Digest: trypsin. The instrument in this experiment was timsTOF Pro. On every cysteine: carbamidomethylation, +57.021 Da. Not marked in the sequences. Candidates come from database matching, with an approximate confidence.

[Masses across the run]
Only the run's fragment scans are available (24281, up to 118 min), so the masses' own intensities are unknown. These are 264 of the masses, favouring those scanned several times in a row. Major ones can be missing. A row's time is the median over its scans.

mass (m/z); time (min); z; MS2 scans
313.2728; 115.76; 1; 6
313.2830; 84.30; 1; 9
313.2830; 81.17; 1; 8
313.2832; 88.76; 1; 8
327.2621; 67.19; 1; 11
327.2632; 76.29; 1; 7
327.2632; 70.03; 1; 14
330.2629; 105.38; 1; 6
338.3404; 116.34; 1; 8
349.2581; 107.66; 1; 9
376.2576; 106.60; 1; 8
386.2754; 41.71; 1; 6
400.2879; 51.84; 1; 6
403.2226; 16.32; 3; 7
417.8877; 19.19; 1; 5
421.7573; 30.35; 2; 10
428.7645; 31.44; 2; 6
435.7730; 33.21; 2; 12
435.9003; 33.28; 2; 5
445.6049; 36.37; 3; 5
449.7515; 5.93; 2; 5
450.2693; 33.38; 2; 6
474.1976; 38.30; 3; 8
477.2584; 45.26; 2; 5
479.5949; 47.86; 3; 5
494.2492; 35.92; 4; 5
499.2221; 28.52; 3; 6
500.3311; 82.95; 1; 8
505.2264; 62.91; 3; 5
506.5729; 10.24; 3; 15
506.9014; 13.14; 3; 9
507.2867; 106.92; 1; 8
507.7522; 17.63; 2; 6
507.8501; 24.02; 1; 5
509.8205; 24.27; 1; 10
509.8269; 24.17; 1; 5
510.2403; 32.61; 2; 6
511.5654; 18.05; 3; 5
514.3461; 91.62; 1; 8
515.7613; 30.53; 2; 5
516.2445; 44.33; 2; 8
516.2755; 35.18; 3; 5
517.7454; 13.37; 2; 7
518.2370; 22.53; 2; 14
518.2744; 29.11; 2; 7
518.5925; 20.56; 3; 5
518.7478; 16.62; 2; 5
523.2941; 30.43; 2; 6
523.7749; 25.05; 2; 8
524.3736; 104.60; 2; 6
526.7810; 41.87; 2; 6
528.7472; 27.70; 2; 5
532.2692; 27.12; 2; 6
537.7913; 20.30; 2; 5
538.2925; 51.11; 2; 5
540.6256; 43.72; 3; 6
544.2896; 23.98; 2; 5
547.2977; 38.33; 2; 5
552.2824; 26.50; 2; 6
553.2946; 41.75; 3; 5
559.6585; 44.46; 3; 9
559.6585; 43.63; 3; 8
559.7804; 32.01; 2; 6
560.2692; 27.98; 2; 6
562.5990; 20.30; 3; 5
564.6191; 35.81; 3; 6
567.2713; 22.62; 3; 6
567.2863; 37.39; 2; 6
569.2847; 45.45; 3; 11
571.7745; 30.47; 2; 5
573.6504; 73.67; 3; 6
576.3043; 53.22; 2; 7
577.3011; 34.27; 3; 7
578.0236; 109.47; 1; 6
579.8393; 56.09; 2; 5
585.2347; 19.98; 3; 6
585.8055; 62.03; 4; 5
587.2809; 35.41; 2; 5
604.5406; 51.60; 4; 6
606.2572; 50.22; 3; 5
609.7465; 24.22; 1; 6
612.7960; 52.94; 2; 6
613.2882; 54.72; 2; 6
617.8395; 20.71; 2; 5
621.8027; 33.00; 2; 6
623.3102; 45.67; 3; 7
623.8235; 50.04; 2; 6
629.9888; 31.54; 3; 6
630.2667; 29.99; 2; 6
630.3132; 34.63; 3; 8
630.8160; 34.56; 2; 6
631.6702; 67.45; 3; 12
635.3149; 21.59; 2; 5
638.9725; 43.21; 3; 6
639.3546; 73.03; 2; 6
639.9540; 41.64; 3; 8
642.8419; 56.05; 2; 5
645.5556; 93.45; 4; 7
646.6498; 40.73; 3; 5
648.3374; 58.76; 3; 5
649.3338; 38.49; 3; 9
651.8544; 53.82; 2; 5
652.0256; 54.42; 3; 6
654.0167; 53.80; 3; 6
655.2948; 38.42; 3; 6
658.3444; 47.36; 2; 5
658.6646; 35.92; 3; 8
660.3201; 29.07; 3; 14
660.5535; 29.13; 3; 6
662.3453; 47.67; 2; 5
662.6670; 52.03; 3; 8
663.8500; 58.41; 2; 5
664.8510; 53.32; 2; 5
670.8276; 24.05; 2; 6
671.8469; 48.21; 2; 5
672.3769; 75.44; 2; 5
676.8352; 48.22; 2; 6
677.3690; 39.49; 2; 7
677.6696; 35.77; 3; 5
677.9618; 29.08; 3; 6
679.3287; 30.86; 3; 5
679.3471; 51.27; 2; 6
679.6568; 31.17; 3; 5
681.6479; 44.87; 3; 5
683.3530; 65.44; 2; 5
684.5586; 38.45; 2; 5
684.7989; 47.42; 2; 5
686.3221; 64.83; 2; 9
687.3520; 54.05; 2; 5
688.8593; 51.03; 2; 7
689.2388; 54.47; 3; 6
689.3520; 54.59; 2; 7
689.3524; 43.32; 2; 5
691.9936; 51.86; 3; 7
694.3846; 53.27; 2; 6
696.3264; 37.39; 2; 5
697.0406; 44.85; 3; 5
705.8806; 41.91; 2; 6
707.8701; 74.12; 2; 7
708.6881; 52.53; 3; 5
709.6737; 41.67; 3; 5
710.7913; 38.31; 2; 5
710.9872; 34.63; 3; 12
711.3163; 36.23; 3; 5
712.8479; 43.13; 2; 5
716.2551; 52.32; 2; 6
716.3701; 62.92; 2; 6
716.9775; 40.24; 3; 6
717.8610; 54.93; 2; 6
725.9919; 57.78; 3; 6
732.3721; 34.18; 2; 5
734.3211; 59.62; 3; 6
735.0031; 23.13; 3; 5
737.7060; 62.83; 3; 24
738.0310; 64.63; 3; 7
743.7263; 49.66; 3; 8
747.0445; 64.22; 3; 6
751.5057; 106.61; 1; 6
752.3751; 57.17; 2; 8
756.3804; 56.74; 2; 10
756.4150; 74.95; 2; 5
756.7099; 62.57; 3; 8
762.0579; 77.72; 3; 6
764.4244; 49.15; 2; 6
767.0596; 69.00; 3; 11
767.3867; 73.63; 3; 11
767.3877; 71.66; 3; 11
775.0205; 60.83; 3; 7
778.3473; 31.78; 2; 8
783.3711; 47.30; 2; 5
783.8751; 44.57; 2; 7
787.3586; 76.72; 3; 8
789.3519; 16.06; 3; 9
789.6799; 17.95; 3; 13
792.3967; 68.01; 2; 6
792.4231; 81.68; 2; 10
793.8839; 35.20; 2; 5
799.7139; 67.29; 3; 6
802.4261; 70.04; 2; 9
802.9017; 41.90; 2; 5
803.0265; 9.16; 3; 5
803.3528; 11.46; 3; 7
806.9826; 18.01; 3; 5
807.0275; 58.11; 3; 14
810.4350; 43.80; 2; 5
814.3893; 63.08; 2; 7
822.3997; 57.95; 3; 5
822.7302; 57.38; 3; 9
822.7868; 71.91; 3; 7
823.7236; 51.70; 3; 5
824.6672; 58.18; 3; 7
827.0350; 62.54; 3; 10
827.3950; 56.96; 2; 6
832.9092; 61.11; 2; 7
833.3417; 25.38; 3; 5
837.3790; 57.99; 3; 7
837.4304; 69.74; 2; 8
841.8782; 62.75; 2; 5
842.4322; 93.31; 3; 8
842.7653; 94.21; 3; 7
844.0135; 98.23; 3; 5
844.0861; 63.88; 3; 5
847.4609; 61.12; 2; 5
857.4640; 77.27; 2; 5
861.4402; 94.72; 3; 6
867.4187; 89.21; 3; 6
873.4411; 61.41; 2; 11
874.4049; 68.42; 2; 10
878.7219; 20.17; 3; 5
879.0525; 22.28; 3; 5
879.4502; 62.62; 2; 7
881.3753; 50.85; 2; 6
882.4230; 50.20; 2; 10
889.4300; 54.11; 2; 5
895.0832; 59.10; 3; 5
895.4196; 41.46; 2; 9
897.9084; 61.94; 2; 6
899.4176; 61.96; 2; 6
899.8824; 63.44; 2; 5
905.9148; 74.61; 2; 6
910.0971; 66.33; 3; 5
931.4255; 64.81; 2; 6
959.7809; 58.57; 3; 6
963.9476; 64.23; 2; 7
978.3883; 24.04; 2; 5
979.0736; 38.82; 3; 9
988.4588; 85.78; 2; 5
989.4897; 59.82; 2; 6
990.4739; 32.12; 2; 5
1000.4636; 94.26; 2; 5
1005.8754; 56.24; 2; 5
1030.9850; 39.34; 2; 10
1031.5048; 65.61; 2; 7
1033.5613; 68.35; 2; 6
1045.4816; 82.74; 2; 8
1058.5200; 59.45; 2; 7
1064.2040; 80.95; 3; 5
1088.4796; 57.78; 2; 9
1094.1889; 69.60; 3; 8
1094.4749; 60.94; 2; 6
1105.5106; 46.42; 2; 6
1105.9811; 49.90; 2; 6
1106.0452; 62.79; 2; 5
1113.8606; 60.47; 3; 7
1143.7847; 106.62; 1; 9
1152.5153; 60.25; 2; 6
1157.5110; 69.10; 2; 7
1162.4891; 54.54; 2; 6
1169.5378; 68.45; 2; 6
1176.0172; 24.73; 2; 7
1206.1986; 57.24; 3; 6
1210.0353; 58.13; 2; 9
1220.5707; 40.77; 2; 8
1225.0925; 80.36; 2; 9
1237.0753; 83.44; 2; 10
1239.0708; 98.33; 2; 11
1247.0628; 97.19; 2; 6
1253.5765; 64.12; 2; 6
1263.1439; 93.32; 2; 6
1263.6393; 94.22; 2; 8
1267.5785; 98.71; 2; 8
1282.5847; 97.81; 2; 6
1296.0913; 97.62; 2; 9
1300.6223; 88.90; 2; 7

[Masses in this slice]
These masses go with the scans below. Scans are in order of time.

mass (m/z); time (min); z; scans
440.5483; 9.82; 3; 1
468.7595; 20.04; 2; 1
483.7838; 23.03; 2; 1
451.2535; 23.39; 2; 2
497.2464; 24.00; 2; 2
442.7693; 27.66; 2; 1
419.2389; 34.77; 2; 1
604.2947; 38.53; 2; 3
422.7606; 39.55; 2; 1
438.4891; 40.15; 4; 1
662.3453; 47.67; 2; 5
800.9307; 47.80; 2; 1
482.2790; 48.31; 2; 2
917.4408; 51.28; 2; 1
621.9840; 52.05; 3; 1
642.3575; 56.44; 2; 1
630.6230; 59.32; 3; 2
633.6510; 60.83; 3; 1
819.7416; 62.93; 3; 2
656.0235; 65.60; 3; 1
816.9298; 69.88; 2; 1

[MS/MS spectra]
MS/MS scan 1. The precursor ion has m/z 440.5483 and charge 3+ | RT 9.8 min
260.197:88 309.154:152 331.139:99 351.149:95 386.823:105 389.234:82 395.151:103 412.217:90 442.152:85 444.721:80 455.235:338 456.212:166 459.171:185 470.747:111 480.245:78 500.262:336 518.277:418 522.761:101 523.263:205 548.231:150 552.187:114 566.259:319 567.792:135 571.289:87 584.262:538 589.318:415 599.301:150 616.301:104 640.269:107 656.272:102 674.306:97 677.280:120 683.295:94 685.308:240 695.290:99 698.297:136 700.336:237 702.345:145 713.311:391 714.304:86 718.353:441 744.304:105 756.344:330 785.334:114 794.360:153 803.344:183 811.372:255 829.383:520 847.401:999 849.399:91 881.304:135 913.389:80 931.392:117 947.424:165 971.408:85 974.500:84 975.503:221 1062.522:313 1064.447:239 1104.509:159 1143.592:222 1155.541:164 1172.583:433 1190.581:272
Peptide: EGASKEEAEELK
Estimated probability: 0.99
Assigned peaks: 260.197 y2, 389.234 y3, 518.277 y4, 589.318 y5, 718.353 y6, 847.401 y7, 975.503 y8, 1062.522 y9, 1190.581 y11, 931.392 b9, 500.262 y4-18, 700.336 y6-18, 829.383 y7-18, 522.761 y9-18^2+, 523.263 y9-17^2+, 1172.583 y11-18, 456.212 b5-17, 584.262 b6-18, 713.311 b7-18, 714.304 b7-17, 785.334 b8-17, 913.389 b9-18, 459.171 internal EEAE

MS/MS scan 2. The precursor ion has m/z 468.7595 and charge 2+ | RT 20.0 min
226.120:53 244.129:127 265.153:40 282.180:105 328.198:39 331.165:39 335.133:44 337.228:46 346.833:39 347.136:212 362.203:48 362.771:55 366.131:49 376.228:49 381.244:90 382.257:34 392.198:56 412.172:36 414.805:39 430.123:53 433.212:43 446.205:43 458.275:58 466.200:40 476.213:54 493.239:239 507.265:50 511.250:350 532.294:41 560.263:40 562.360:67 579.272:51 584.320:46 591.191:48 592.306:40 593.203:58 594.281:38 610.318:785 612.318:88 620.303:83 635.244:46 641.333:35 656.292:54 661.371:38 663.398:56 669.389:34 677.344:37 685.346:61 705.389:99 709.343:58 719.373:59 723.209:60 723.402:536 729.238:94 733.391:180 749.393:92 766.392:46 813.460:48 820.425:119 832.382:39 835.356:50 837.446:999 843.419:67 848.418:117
Peptide: VNIVYSNK
Estimated probability: 0.99
Assigned peaks: 511.250 y4, 610.318 y5, 723.402 y6, 362.203 y6^2+, 837.446 y7, 244.129 y2-17, 493.239 y4-18, 592.306 y5-18, 705.389 y6-18, 820.425 y7-17

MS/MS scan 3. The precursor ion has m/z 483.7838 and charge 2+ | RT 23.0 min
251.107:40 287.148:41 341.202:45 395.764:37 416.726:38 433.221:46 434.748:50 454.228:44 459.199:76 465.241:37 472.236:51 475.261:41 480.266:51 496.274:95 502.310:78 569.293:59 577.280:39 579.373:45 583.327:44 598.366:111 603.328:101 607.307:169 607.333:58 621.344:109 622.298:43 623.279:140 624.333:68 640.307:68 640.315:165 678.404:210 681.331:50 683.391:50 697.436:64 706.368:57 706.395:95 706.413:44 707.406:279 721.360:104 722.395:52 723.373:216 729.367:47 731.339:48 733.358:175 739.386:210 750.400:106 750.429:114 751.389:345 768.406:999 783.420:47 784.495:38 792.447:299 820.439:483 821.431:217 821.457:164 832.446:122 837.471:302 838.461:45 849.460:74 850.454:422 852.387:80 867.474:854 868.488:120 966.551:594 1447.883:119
Peptide: VVFRGFNK
Estimated probability: 0.90
Assigned peaks: 465.241 y4, 621.344 y5, 768.406 y6, 867.474 y7, 502.310 b4, 706.395 b6, 820.439 b7, 751.389 y6-17, 850.454 y7-17, 678.404 a6, 792.447 a7, 475.261 p-17^2+

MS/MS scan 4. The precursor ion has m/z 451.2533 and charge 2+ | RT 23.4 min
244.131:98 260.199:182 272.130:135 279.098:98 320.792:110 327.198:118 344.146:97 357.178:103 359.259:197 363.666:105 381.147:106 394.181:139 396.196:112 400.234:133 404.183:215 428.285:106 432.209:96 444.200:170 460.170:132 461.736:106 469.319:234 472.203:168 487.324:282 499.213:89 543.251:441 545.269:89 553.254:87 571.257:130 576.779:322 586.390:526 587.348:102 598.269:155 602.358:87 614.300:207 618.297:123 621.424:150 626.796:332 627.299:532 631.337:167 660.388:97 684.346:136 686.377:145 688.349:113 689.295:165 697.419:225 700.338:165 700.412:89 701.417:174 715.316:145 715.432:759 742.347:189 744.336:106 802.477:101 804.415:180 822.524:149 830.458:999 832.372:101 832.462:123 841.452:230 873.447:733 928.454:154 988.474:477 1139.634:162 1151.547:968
Peptide: ADEVQVLK
Estimated probability: 0.99
Assigned peaks: 260.199 y2, 359.259 y3, 487.324 y4, 586.390 y5, 715.432 y6, 830.458 y7, 543.251 b5, 697.419 y6-18, 344.146 internal DEV, 357.178 internal EVQ, 472.203 internal DEVQ

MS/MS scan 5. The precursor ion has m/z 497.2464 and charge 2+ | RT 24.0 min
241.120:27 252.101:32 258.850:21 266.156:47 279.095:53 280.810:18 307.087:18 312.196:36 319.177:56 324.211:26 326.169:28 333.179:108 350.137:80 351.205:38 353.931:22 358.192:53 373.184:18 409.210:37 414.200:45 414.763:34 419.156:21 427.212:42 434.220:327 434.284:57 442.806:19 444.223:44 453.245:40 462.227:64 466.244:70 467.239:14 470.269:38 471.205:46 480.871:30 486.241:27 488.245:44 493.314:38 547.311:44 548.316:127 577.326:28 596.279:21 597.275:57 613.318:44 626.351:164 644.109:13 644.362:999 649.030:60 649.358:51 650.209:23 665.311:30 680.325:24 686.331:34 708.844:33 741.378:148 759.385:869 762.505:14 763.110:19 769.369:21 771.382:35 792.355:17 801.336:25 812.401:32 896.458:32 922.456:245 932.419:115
Peptide: AYDPITGEK
Estimated probability: 0.99
Assigned peaks: 333.179 y3, 434.220 y4, 547.311 y5, 644.362 y6, 759.385 y7, 922.456 y8, 350.137 b3, 626.351 y6-18, 741.378 y7-18, 488.245 p-18^2+

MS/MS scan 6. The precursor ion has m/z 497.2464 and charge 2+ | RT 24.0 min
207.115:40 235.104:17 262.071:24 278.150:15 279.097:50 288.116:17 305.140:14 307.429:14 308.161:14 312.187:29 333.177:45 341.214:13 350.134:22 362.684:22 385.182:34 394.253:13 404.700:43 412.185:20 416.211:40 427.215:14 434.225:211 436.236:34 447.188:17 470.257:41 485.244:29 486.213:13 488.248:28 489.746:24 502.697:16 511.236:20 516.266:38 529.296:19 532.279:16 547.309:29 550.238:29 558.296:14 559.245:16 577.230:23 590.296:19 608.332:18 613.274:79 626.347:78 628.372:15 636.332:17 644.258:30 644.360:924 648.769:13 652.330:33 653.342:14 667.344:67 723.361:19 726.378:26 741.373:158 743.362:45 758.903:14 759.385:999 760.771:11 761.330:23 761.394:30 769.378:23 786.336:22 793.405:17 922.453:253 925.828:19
Same precursor as scan 5 and at about the same time. The peaks in common include that scan's b3, y3, y4, y5, y6, y7 and y8.
Peptide: AYDPITGEK
Estimated probability: 0.99
Assigned peaks: 333.177 y3, 434.225 y4, 547.309 y5, 644.360 y6, 759.385 y7, 922.453 y8, 350.134 b3, 447.188 b4, 416.211 y4-18, 529.296 y5-18, 626.347 y6-18, 741.373 y7-18, 207.115 a2, 488.248 p-18^2+, 279.097 internal YD

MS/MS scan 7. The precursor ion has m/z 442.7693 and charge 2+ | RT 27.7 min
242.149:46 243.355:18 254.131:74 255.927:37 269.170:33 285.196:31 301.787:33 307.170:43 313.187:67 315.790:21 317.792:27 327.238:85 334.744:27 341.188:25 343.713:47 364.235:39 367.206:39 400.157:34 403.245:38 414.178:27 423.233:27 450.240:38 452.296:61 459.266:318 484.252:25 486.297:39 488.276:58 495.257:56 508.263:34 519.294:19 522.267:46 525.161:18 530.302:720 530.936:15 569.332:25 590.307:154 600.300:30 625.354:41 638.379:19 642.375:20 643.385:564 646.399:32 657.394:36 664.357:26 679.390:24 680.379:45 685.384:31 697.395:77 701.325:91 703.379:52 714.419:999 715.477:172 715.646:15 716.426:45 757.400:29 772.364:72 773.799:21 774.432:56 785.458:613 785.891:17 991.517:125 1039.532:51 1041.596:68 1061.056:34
Peptide: VAAIAGLNR
Estimated probability: 0.99
Assigned peaks: 459.266 y4, 530.302 y5, 643.385 y6, 714.419 y7, 785.458 y8, 242.149 b3, 697.395 y7-17, 313.187 internal AIAG

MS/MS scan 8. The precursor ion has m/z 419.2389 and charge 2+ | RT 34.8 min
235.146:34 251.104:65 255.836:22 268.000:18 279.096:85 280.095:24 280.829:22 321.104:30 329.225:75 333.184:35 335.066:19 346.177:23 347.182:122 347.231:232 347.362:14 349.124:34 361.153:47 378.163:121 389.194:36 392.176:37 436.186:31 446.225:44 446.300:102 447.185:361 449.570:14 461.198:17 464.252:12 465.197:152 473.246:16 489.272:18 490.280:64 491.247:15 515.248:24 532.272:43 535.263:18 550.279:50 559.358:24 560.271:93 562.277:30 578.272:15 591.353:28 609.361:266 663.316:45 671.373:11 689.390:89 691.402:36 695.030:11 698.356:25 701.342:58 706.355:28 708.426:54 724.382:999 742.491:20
Peptide: IDYVSIK
Estimated probability: 0.95
Assigned peaks: 347.231 y3, 446.300 y4, 609.361 y5, 724.382 y6, 392.176 b3, 491.247 b4, 578.272 b5, 591.353 y5-18, 473.246 b4-18, 560.271 b5-18, 279.096 internal DY, 378.163 internal DYV, 465.197 internal DYVS

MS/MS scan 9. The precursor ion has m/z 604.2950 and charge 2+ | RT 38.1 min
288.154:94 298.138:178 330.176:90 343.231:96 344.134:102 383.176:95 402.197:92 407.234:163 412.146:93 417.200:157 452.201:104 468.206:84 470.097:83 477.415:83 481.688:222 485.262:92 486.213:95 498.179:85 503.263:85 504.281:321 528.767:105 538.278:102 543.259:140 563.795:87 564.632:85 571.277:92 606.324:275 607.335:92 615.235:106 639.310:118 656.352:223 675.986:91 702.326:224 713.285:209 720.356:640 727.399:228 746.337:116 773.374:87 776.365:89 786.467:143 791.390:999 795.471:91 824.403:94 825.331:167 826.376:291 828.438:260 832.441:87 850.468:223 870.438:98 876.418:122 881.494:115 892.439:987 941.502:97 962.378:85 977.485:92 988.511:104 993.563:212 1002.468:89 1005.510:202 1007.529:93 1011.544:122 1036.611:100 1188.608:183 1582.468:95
Peptide: DSLTADTPM(ox)IK
Estimated probability: 0.99
Assigned peaks: 407.234 y3, 504.281 y4, 720.356 y6, 791.390 y7, 892.439 y8, 1005.510 y9, 503.263 y9^2+, 417.200 b4, 343.231 y3-64, 656.352 y6-64, 773.374 y7-18, 828.438 y8-64, 298.138 b3-18, 288.154 a3

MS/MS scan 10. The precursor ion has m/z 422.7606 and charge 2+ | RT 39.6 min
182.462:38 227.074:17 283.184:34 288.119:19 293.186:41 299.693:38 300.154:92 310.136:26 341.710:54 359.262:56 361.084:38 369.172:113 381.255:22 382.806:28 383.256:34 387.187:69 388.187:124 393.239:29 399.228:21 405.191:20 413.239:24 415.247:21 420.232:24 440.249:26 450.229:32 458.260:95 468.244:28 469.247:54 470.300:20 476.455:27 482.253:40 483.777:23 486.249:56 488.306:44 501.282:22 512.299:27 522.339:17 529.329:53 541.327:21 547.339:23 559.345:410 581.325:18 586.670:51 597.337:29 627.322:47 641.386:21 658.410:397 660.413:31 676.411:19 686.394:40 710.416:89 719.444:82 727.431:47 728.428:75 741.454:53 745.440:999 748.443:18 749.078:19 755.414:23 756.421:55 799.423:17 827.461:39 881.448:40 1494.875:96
Peptide: VSVAEVLK
Estimated probability: 0.99
Assigned peaks: 359.262 y3, 488.306 y4, 559.345 y5, 658.410 y6, 745.440 y7, 486.249 b5, 470.300 y4-18, 541.327 y5-18, 641.386 y6-17, 727.431 y7-18, 468.244 b5-18, 458.260 a5, 300.154 internal VAE, 387.187 internal SVAE, 413.239 internal AEVL

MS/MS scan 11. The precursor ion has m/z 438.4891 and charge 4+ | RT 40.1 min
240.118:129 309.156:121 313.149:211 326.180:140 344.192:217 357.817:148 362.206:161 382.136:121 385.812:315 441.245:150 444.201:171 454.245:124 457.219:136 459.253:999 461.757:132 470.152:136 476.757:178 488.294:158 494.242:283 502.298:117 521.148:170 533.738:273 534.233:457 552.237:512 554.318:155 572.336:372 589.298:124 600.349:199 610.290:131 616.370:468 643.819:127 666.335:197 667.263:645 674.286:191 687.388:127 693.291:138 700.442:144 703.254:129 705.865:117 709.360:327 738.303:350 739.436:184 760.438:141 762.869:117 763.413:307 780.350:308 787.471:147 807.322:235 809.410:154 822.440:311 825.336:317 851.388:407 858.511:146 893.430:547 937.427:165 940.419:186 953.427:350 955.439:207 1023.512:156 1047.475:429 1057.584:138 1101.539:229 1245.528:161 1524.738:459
Peptide: LIDEHGLDASKIPGTGK
Estimated probability: 0.90
Assigned peaks: 362.206 y4, 459.253 y5, 572.336 y6, 700.442 y7, 787.471 y8, 858.511 y9, 1524.738 y15, 893.430 b8, 344.192 y4-18, 441.245 y5-18, 313.149 internal PGTG, 382.136 internal DEH

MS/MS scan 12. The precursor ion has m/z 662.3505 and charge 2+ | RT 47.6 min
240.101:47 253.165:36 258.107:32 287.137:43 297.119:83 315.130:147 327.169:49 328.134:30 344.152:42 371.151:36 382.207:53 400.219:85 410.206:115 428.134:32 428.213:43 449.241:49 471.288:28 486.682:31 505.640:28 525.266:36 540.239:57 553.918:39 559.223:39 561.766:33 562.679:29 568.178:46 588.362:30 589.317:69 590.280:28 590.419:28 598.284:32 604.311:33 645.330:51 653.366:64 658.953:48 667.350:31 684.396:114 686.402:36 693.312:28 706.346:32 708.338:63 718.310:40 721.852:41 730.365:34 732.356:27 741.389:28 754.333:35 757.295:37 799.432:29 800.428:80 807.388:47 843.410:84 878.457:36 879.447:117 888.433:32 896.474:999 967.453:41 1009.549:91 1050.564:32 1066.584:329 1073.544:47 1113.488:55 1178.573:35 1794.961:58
Peptide: EQGLPDNVNPLK
Estimated probability: 0.99
Assigned peaks: 471.288 y4, 684.396 y6, 799.432 y7, 400.219 y7^2+, 896.474 y8, 1009.549 y9, 1066.584 y10, 258.107 b2, 315.130 b3, 428.213 b4, 525.266 b5, 754.333 b7, 967.453 b9, 878.457 y8-18, 879.447 y8-17, 589.317 y11-17^2+, 240.101 b2-18, 297.119 b3-18, 410.206 b4-18, 287.137 a3, 540.239 internal PDNVN

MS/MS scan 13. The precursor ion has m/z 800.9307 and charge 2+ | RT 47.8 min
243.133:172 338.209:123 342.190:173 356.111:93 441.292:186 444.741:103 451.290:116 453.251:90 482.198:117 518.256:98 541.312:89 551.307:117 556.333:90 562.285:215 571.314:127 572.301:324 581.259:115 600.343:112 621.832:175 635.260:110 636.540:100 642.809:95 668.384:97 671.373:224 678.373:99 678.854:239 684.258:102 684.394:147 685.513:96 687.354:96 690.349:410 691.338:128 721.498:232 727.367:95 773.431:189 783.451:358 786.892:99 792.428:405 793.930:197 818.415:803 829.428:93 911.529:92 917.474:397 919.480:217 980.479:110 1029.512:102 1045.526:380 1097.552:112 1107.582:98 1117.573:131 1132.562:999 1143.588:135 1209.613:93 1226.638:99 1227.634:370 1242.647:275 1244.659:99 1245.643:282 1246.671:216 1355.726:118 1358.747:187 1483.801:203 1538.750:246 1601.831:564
Peptide: ELLISQVQQSNVSR
Estimated probability: 0.99
Assigned peaks: 562.285 y5, 690.349 y6, 818.415 y7, 917.474 y8, 1045.526 y9, 1132.562 y10, 1245.643 y11, 1358.747 y12, 243.133 b2, 556.333 b5, 684.394 b6, 783.451 b7, 911.529 b8, 1227.634 y11-18, 671.373 y12-17^2+, 338.209 b3-18, 451.290 b4-18, 792.428 p-17^2+

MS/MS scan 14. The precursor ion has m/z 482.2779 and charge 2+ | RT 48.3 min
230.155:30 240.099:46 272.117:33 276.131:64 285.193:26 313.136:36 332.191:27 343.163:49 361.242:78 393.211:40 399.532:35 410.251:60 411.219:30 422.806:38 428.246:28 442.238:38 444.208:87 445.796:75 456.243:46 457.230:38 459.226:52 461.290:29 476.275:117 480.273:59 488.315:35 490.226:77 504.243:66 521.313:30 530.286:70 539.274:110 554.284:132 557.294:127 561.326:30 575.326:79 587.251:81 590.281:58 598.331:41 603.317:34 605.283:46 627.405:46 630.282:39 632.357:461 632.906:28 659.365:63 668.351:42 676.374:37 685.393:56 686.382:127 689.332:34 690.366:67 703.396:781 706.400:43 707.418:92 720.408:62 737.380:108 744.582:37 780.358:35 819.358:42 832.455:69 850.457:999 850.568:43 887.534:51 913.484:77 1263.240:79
Peptide: not identified

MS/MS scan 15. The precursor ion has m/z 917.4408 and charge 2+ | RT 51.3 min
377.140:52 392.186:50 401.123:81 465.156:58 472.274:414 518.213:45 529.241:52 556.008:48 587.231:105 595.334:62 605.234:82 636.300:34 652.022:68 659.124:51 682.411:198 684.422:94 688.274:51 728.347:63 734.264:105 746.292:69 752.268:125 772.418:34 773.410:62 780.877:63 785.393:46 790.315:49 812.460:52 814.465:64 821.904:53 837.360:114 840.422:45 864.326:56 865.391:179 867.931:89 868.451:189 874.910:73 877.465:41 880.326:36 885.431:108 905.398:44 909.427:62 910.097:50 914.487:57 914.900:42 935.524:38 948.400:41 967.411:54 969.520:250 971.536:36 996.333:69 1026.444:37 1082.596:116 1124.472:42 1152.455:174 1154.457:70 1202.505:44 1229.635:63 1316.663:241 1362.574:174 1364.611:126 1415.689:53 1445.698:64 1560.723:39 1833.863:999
Peptide: SSVDESM(ox)LTGEPIPVEK
Estimated probability: 0.99
Assigned peaks: 472.274 y4, 682.411 y6, 969.520 y9, 1082.596 y10, 1229.635 y11, 1316.663 y12, 1445.698 y13, 1560.723 y14, 780.877 y14^2+, 518.213 b5, 605.234 b6, 752.268 b7, 1152.455 b11, 1362.574 b13, 821.904 y15-17^2+, 865.391 y16-17^2+, 587.231 b6-18, 688.274 b7-64, 734.264 b7-18, 948.400 b9-18, 1124.472 a11, 885.431 p-64^2+, 1833.863 p

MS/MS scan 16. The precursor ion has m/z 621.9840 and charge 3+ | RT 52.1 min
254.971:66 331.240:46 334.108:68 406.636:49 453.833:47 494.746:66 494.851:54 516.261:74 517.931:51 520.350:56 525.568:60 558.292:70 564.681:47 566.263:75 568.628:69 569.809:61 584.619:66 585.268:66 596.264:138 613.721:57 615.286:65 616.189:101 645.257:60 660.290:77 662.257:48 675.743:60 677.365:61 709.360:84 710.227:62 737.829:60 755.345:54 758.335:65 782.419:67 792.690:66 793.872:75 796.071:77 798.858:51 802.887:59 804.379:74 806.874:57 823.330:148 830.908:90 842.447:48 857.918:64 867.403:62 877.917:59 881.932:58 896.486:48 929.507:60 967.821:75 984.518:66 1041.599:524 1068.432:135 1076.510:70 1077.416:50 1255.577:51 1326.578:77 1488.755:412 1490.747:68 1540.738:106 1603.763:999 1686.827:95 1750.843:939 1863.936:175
Peptide: IFDAM(ox)NDPRNLETAIK
Estimated probability: 0.90
Assigned peaks: 331.240 y3, 1041.599 y9, 709.360 y12^2+, 1488.755 y13, 1603.763 y14, 1750.843 y15, 823.330 b7, 802.887 b14^2+, 569.809 y10-18^2+, 677.365 y12-64^2+, 867.403 y15-17^2+, 758.335 b13-18^2+, 1540.738 b14-64, 793.872 b14-18^2+, 1863.936 p, 334.108 internal DAM(ox)

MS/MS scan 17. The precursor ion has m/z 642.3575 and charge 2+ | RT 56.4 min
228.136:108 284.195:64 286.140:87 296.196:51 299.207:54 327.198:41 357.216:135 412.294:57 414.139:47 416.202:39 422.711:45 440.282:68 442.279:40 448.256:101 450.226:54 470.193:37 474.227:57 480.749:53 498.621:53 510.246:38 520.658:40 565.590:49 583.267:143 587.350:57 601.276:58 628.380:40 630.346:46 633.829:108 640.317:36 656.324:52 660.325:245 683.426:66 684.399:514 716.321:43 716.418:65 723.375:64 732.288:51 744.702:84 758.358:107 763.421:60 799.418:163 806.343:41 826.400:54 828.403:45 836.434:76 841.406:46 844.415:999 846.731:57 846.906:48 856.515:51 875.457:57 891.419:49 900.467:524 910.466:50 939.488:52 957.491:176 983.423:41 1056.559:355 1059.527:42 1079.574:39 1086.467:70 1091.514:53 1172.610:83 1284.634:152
Peptide: VGAVLPSPDGPFK
Estimated probability: 0.90
Assigned peaks: 448.256 y4, 660.325 y6, 844.415 y8, 422.711 y8^2+, 957.491 y9, 1056.559 y10, 228.136 b3, 327.198 b4, 440.282 b5, 836.434 b9, 826.400 y8-18, 939.488 y9-18, 875.457 b10-18, 299.207 a4, 633.829 p-17^2+, 284.195 internal AVL

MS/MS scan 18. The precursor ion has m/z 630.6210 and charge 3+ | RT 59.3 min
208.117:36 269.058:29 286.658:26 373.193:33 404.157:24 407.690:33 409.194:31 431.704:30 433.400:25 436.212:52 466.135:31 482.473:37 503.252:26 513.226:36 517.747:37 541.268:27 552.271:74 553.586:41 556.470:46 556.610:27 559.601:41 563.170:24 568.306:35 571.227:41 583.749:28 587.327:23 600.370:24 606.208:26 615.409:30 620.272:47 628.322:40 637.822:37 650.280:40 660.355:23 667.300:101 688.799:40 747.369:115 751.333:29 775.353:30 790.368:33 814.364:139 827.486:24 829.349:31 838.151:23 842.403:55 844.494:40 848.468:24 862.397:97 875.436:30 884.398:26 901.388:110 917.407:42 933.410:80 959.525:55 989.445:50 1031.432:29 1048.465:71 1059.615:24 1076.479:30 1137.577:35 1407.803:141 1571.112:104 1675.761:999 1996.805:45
Peptide: DVPTREGSFSFDDYVR
Estimated probability: 0.90
Assigned peaks: 552.271 y4, 667.300 y5, 814.364 y6, 407.690 y6^2+, 901.388 y7, 1048.465 y8, 1675.761 y14, 842.403 b8, 989.445 b9, 1076.479 b10, 650.280 y5-17, 1031.432 y8-17, 541.268 internal PTREG

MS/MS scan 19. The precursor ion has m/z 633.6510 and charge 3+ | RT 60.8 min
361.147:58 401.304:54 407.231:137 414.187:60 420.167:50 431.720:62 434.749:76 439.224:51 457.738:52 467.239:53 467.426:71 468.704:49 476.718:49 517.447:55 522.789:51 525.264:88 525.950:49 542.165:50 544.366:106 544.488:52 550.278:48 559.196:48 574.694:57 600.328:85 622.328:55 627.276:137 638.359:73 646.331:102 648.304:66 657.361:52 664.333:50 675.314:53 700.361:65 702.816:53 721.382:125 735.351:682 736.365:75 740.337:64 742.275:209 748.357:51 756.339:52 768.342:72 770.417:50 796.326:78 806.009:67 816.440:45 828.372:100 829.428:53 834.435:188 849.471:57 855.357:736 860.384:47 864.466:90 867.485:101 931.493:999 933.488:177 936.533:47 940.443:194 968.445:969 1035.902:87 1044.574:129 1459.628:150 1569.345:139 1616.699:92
Peptide: SLCEHDLIPVAQELM(ox)K
Estimated probability: 0.90
Assigned peaks: 407.231 y3, 664.333 y5, 834.435 y7, 931.493 y8, 1044.574 y9, 522.789 y9^2+, 361.147 b3, 742.275 b6, 855.357 b7, 968.445 b8, 600.328 y5-64, 646.331 y5-18, 816.440 y7-18, 867.485 y8-64, 457.738 y8-17^2+, 525.264 internal PVAQE, 542.165 internal CEHD

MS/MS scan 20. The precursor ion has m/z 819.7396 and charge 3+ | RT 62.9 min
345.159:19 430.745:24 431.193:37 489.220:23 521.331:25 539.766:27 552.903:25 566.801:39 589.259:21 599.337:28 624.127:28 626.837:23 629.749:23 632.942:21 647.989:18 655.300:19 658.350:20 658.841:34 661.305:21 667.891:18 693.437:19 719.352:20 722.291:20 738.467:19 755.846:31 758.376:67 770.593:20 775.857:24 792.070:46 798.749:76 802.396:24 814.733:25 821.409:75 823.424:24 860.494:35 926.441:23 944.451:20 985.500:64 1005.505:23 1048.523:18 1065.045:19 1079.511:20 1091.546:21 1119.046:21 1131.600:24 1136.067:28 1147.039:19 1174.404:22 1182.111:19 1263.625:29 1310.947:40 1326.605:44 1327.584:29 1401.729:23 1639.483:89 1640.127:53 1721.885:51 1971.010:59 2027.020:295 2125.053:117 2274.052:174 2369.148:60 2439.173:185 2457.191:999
Peptide: SPM(ox)VGTFYRSPSPSSPAFIEVGK
Estimated probability: 0.90
Assigned peaks: 860.494 y8, 430.745 y8^2+, 1131.600 y11, 658.350 y13^2+, 1721.885 y16, 985.500 y18^2+, 2027.020 y19, 758.376 y21^3+, 431.193 b4, 589.259 b6, 1326.605 b12, 755.846 b14^2+, 1005.505 y19-17^2+, 655.300 b12-17^2+, 1119.046 b21-17^2+, 1147.039 b22-18^2+, 2457.191 p

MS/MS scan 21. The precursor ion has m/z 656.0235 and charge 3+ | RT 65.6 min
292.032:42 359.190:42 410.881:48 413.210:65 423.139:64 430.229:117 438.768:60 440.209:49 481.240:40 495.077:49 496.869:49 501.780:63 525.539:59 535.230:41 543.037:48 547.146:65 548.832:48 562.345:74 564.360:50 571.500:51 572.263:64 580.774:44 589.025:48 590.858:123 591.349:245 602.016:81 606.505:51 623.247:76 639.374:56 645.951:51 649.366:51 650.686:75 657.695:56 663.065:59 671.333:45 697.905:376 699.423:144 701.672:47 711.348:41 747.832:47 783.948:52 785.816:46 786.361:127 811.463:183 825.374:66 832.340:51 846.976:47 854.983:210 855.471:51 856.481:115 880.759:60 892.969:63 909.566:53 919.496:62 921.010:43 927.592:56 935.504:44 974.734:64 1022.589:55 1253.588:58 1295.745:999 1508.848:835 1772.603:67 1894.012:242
Peptide: AGESLNVDGPTPIRLTLGR
Estimated probability: 0.90
Assigned peaks: 562.345 y10^2+, 590.858 y11^2+, 1295.745 y12, 697.905 y13^2+, 1508.848 y14, 811.463 y15^2+, 854.983 y16^2+, 919.496 y17^2+, 572.263 b6, 671.333 b7, 786.361 b8, 639.374 y12-18^2+, 440.209 b5-18, 825.374 b9-18

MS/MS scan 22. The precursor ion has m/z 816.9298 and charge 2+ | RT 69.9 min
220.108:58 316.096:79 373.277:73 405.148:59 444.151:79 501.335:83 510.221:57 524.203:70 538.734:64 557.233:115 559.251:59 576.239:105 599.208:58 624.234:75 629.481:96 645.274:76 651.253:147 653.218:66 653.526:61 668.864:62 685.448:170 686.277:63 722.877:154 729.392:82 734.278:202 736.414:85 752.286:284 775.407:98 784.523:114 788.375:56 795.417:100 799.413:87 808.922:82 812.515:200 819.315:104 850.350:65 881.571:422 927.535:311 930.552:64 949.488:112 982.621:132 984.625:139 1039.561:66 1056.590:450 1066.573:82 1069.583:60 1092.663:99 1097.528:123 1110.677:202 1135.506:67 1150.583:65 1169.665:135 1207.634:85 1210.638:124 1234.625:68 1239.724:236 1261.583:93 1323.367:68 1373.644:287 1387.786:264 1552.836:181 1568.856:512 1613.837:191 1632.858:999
Peptide: VM(ox)M(ox)EQTPVGALALLK
Estimated probability: 0.99
Assigned peaks: 373.277 y3, 685.448 y7, 784.523 y8, 881.571 y9, 982.621 y10, 1110.677 y11, 1239.724 y12, 752.286 b6, 1092.663 y11-18, 734.278 b6-18, 1632.858 p

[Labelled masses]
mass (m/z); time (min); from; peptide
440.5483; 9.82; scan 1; EGASKEEAEELK
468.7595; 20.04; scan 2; VNIVYSNK
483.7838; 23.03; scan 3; VVFRGFNK
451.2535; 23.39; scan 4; ADEVQVLK
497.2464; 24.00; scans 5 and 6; AYDPITGEK
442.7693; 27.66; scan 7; VAAIAGLNR
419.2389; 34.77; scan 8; IDYVSIK
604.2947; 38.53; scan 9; DSLTADTPM(ox)IK
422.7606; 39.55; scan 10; VSVAEVLK
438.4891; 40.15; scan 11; LIDEHGLDASKIPGTGK
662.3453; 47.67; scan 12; EQGLPDNVNPLK
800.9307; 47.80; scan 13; ELLISQVQQSNVSR
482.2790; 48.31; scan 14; no label
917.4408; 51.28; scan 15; SSVDESM(ox)LTGEPIPVEK
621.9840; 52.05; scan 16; IFDAM(ox)NDPRNLETAIK
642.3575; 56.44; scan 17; VGAVLPSPDGPFK
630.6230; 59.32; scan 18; DVPTREGSFSFDDYVR
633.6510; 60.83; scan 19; SLCEHDLIPVAQELM(ox)K
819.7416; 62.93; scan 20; SPM(ox)VGTFYRSPSPSSPAFIEVGK
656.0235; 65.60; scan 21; AGESLNVDGPTPIRLTLGR
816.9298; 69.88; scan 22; VM(ox)M(ox)EQTPVGALALLK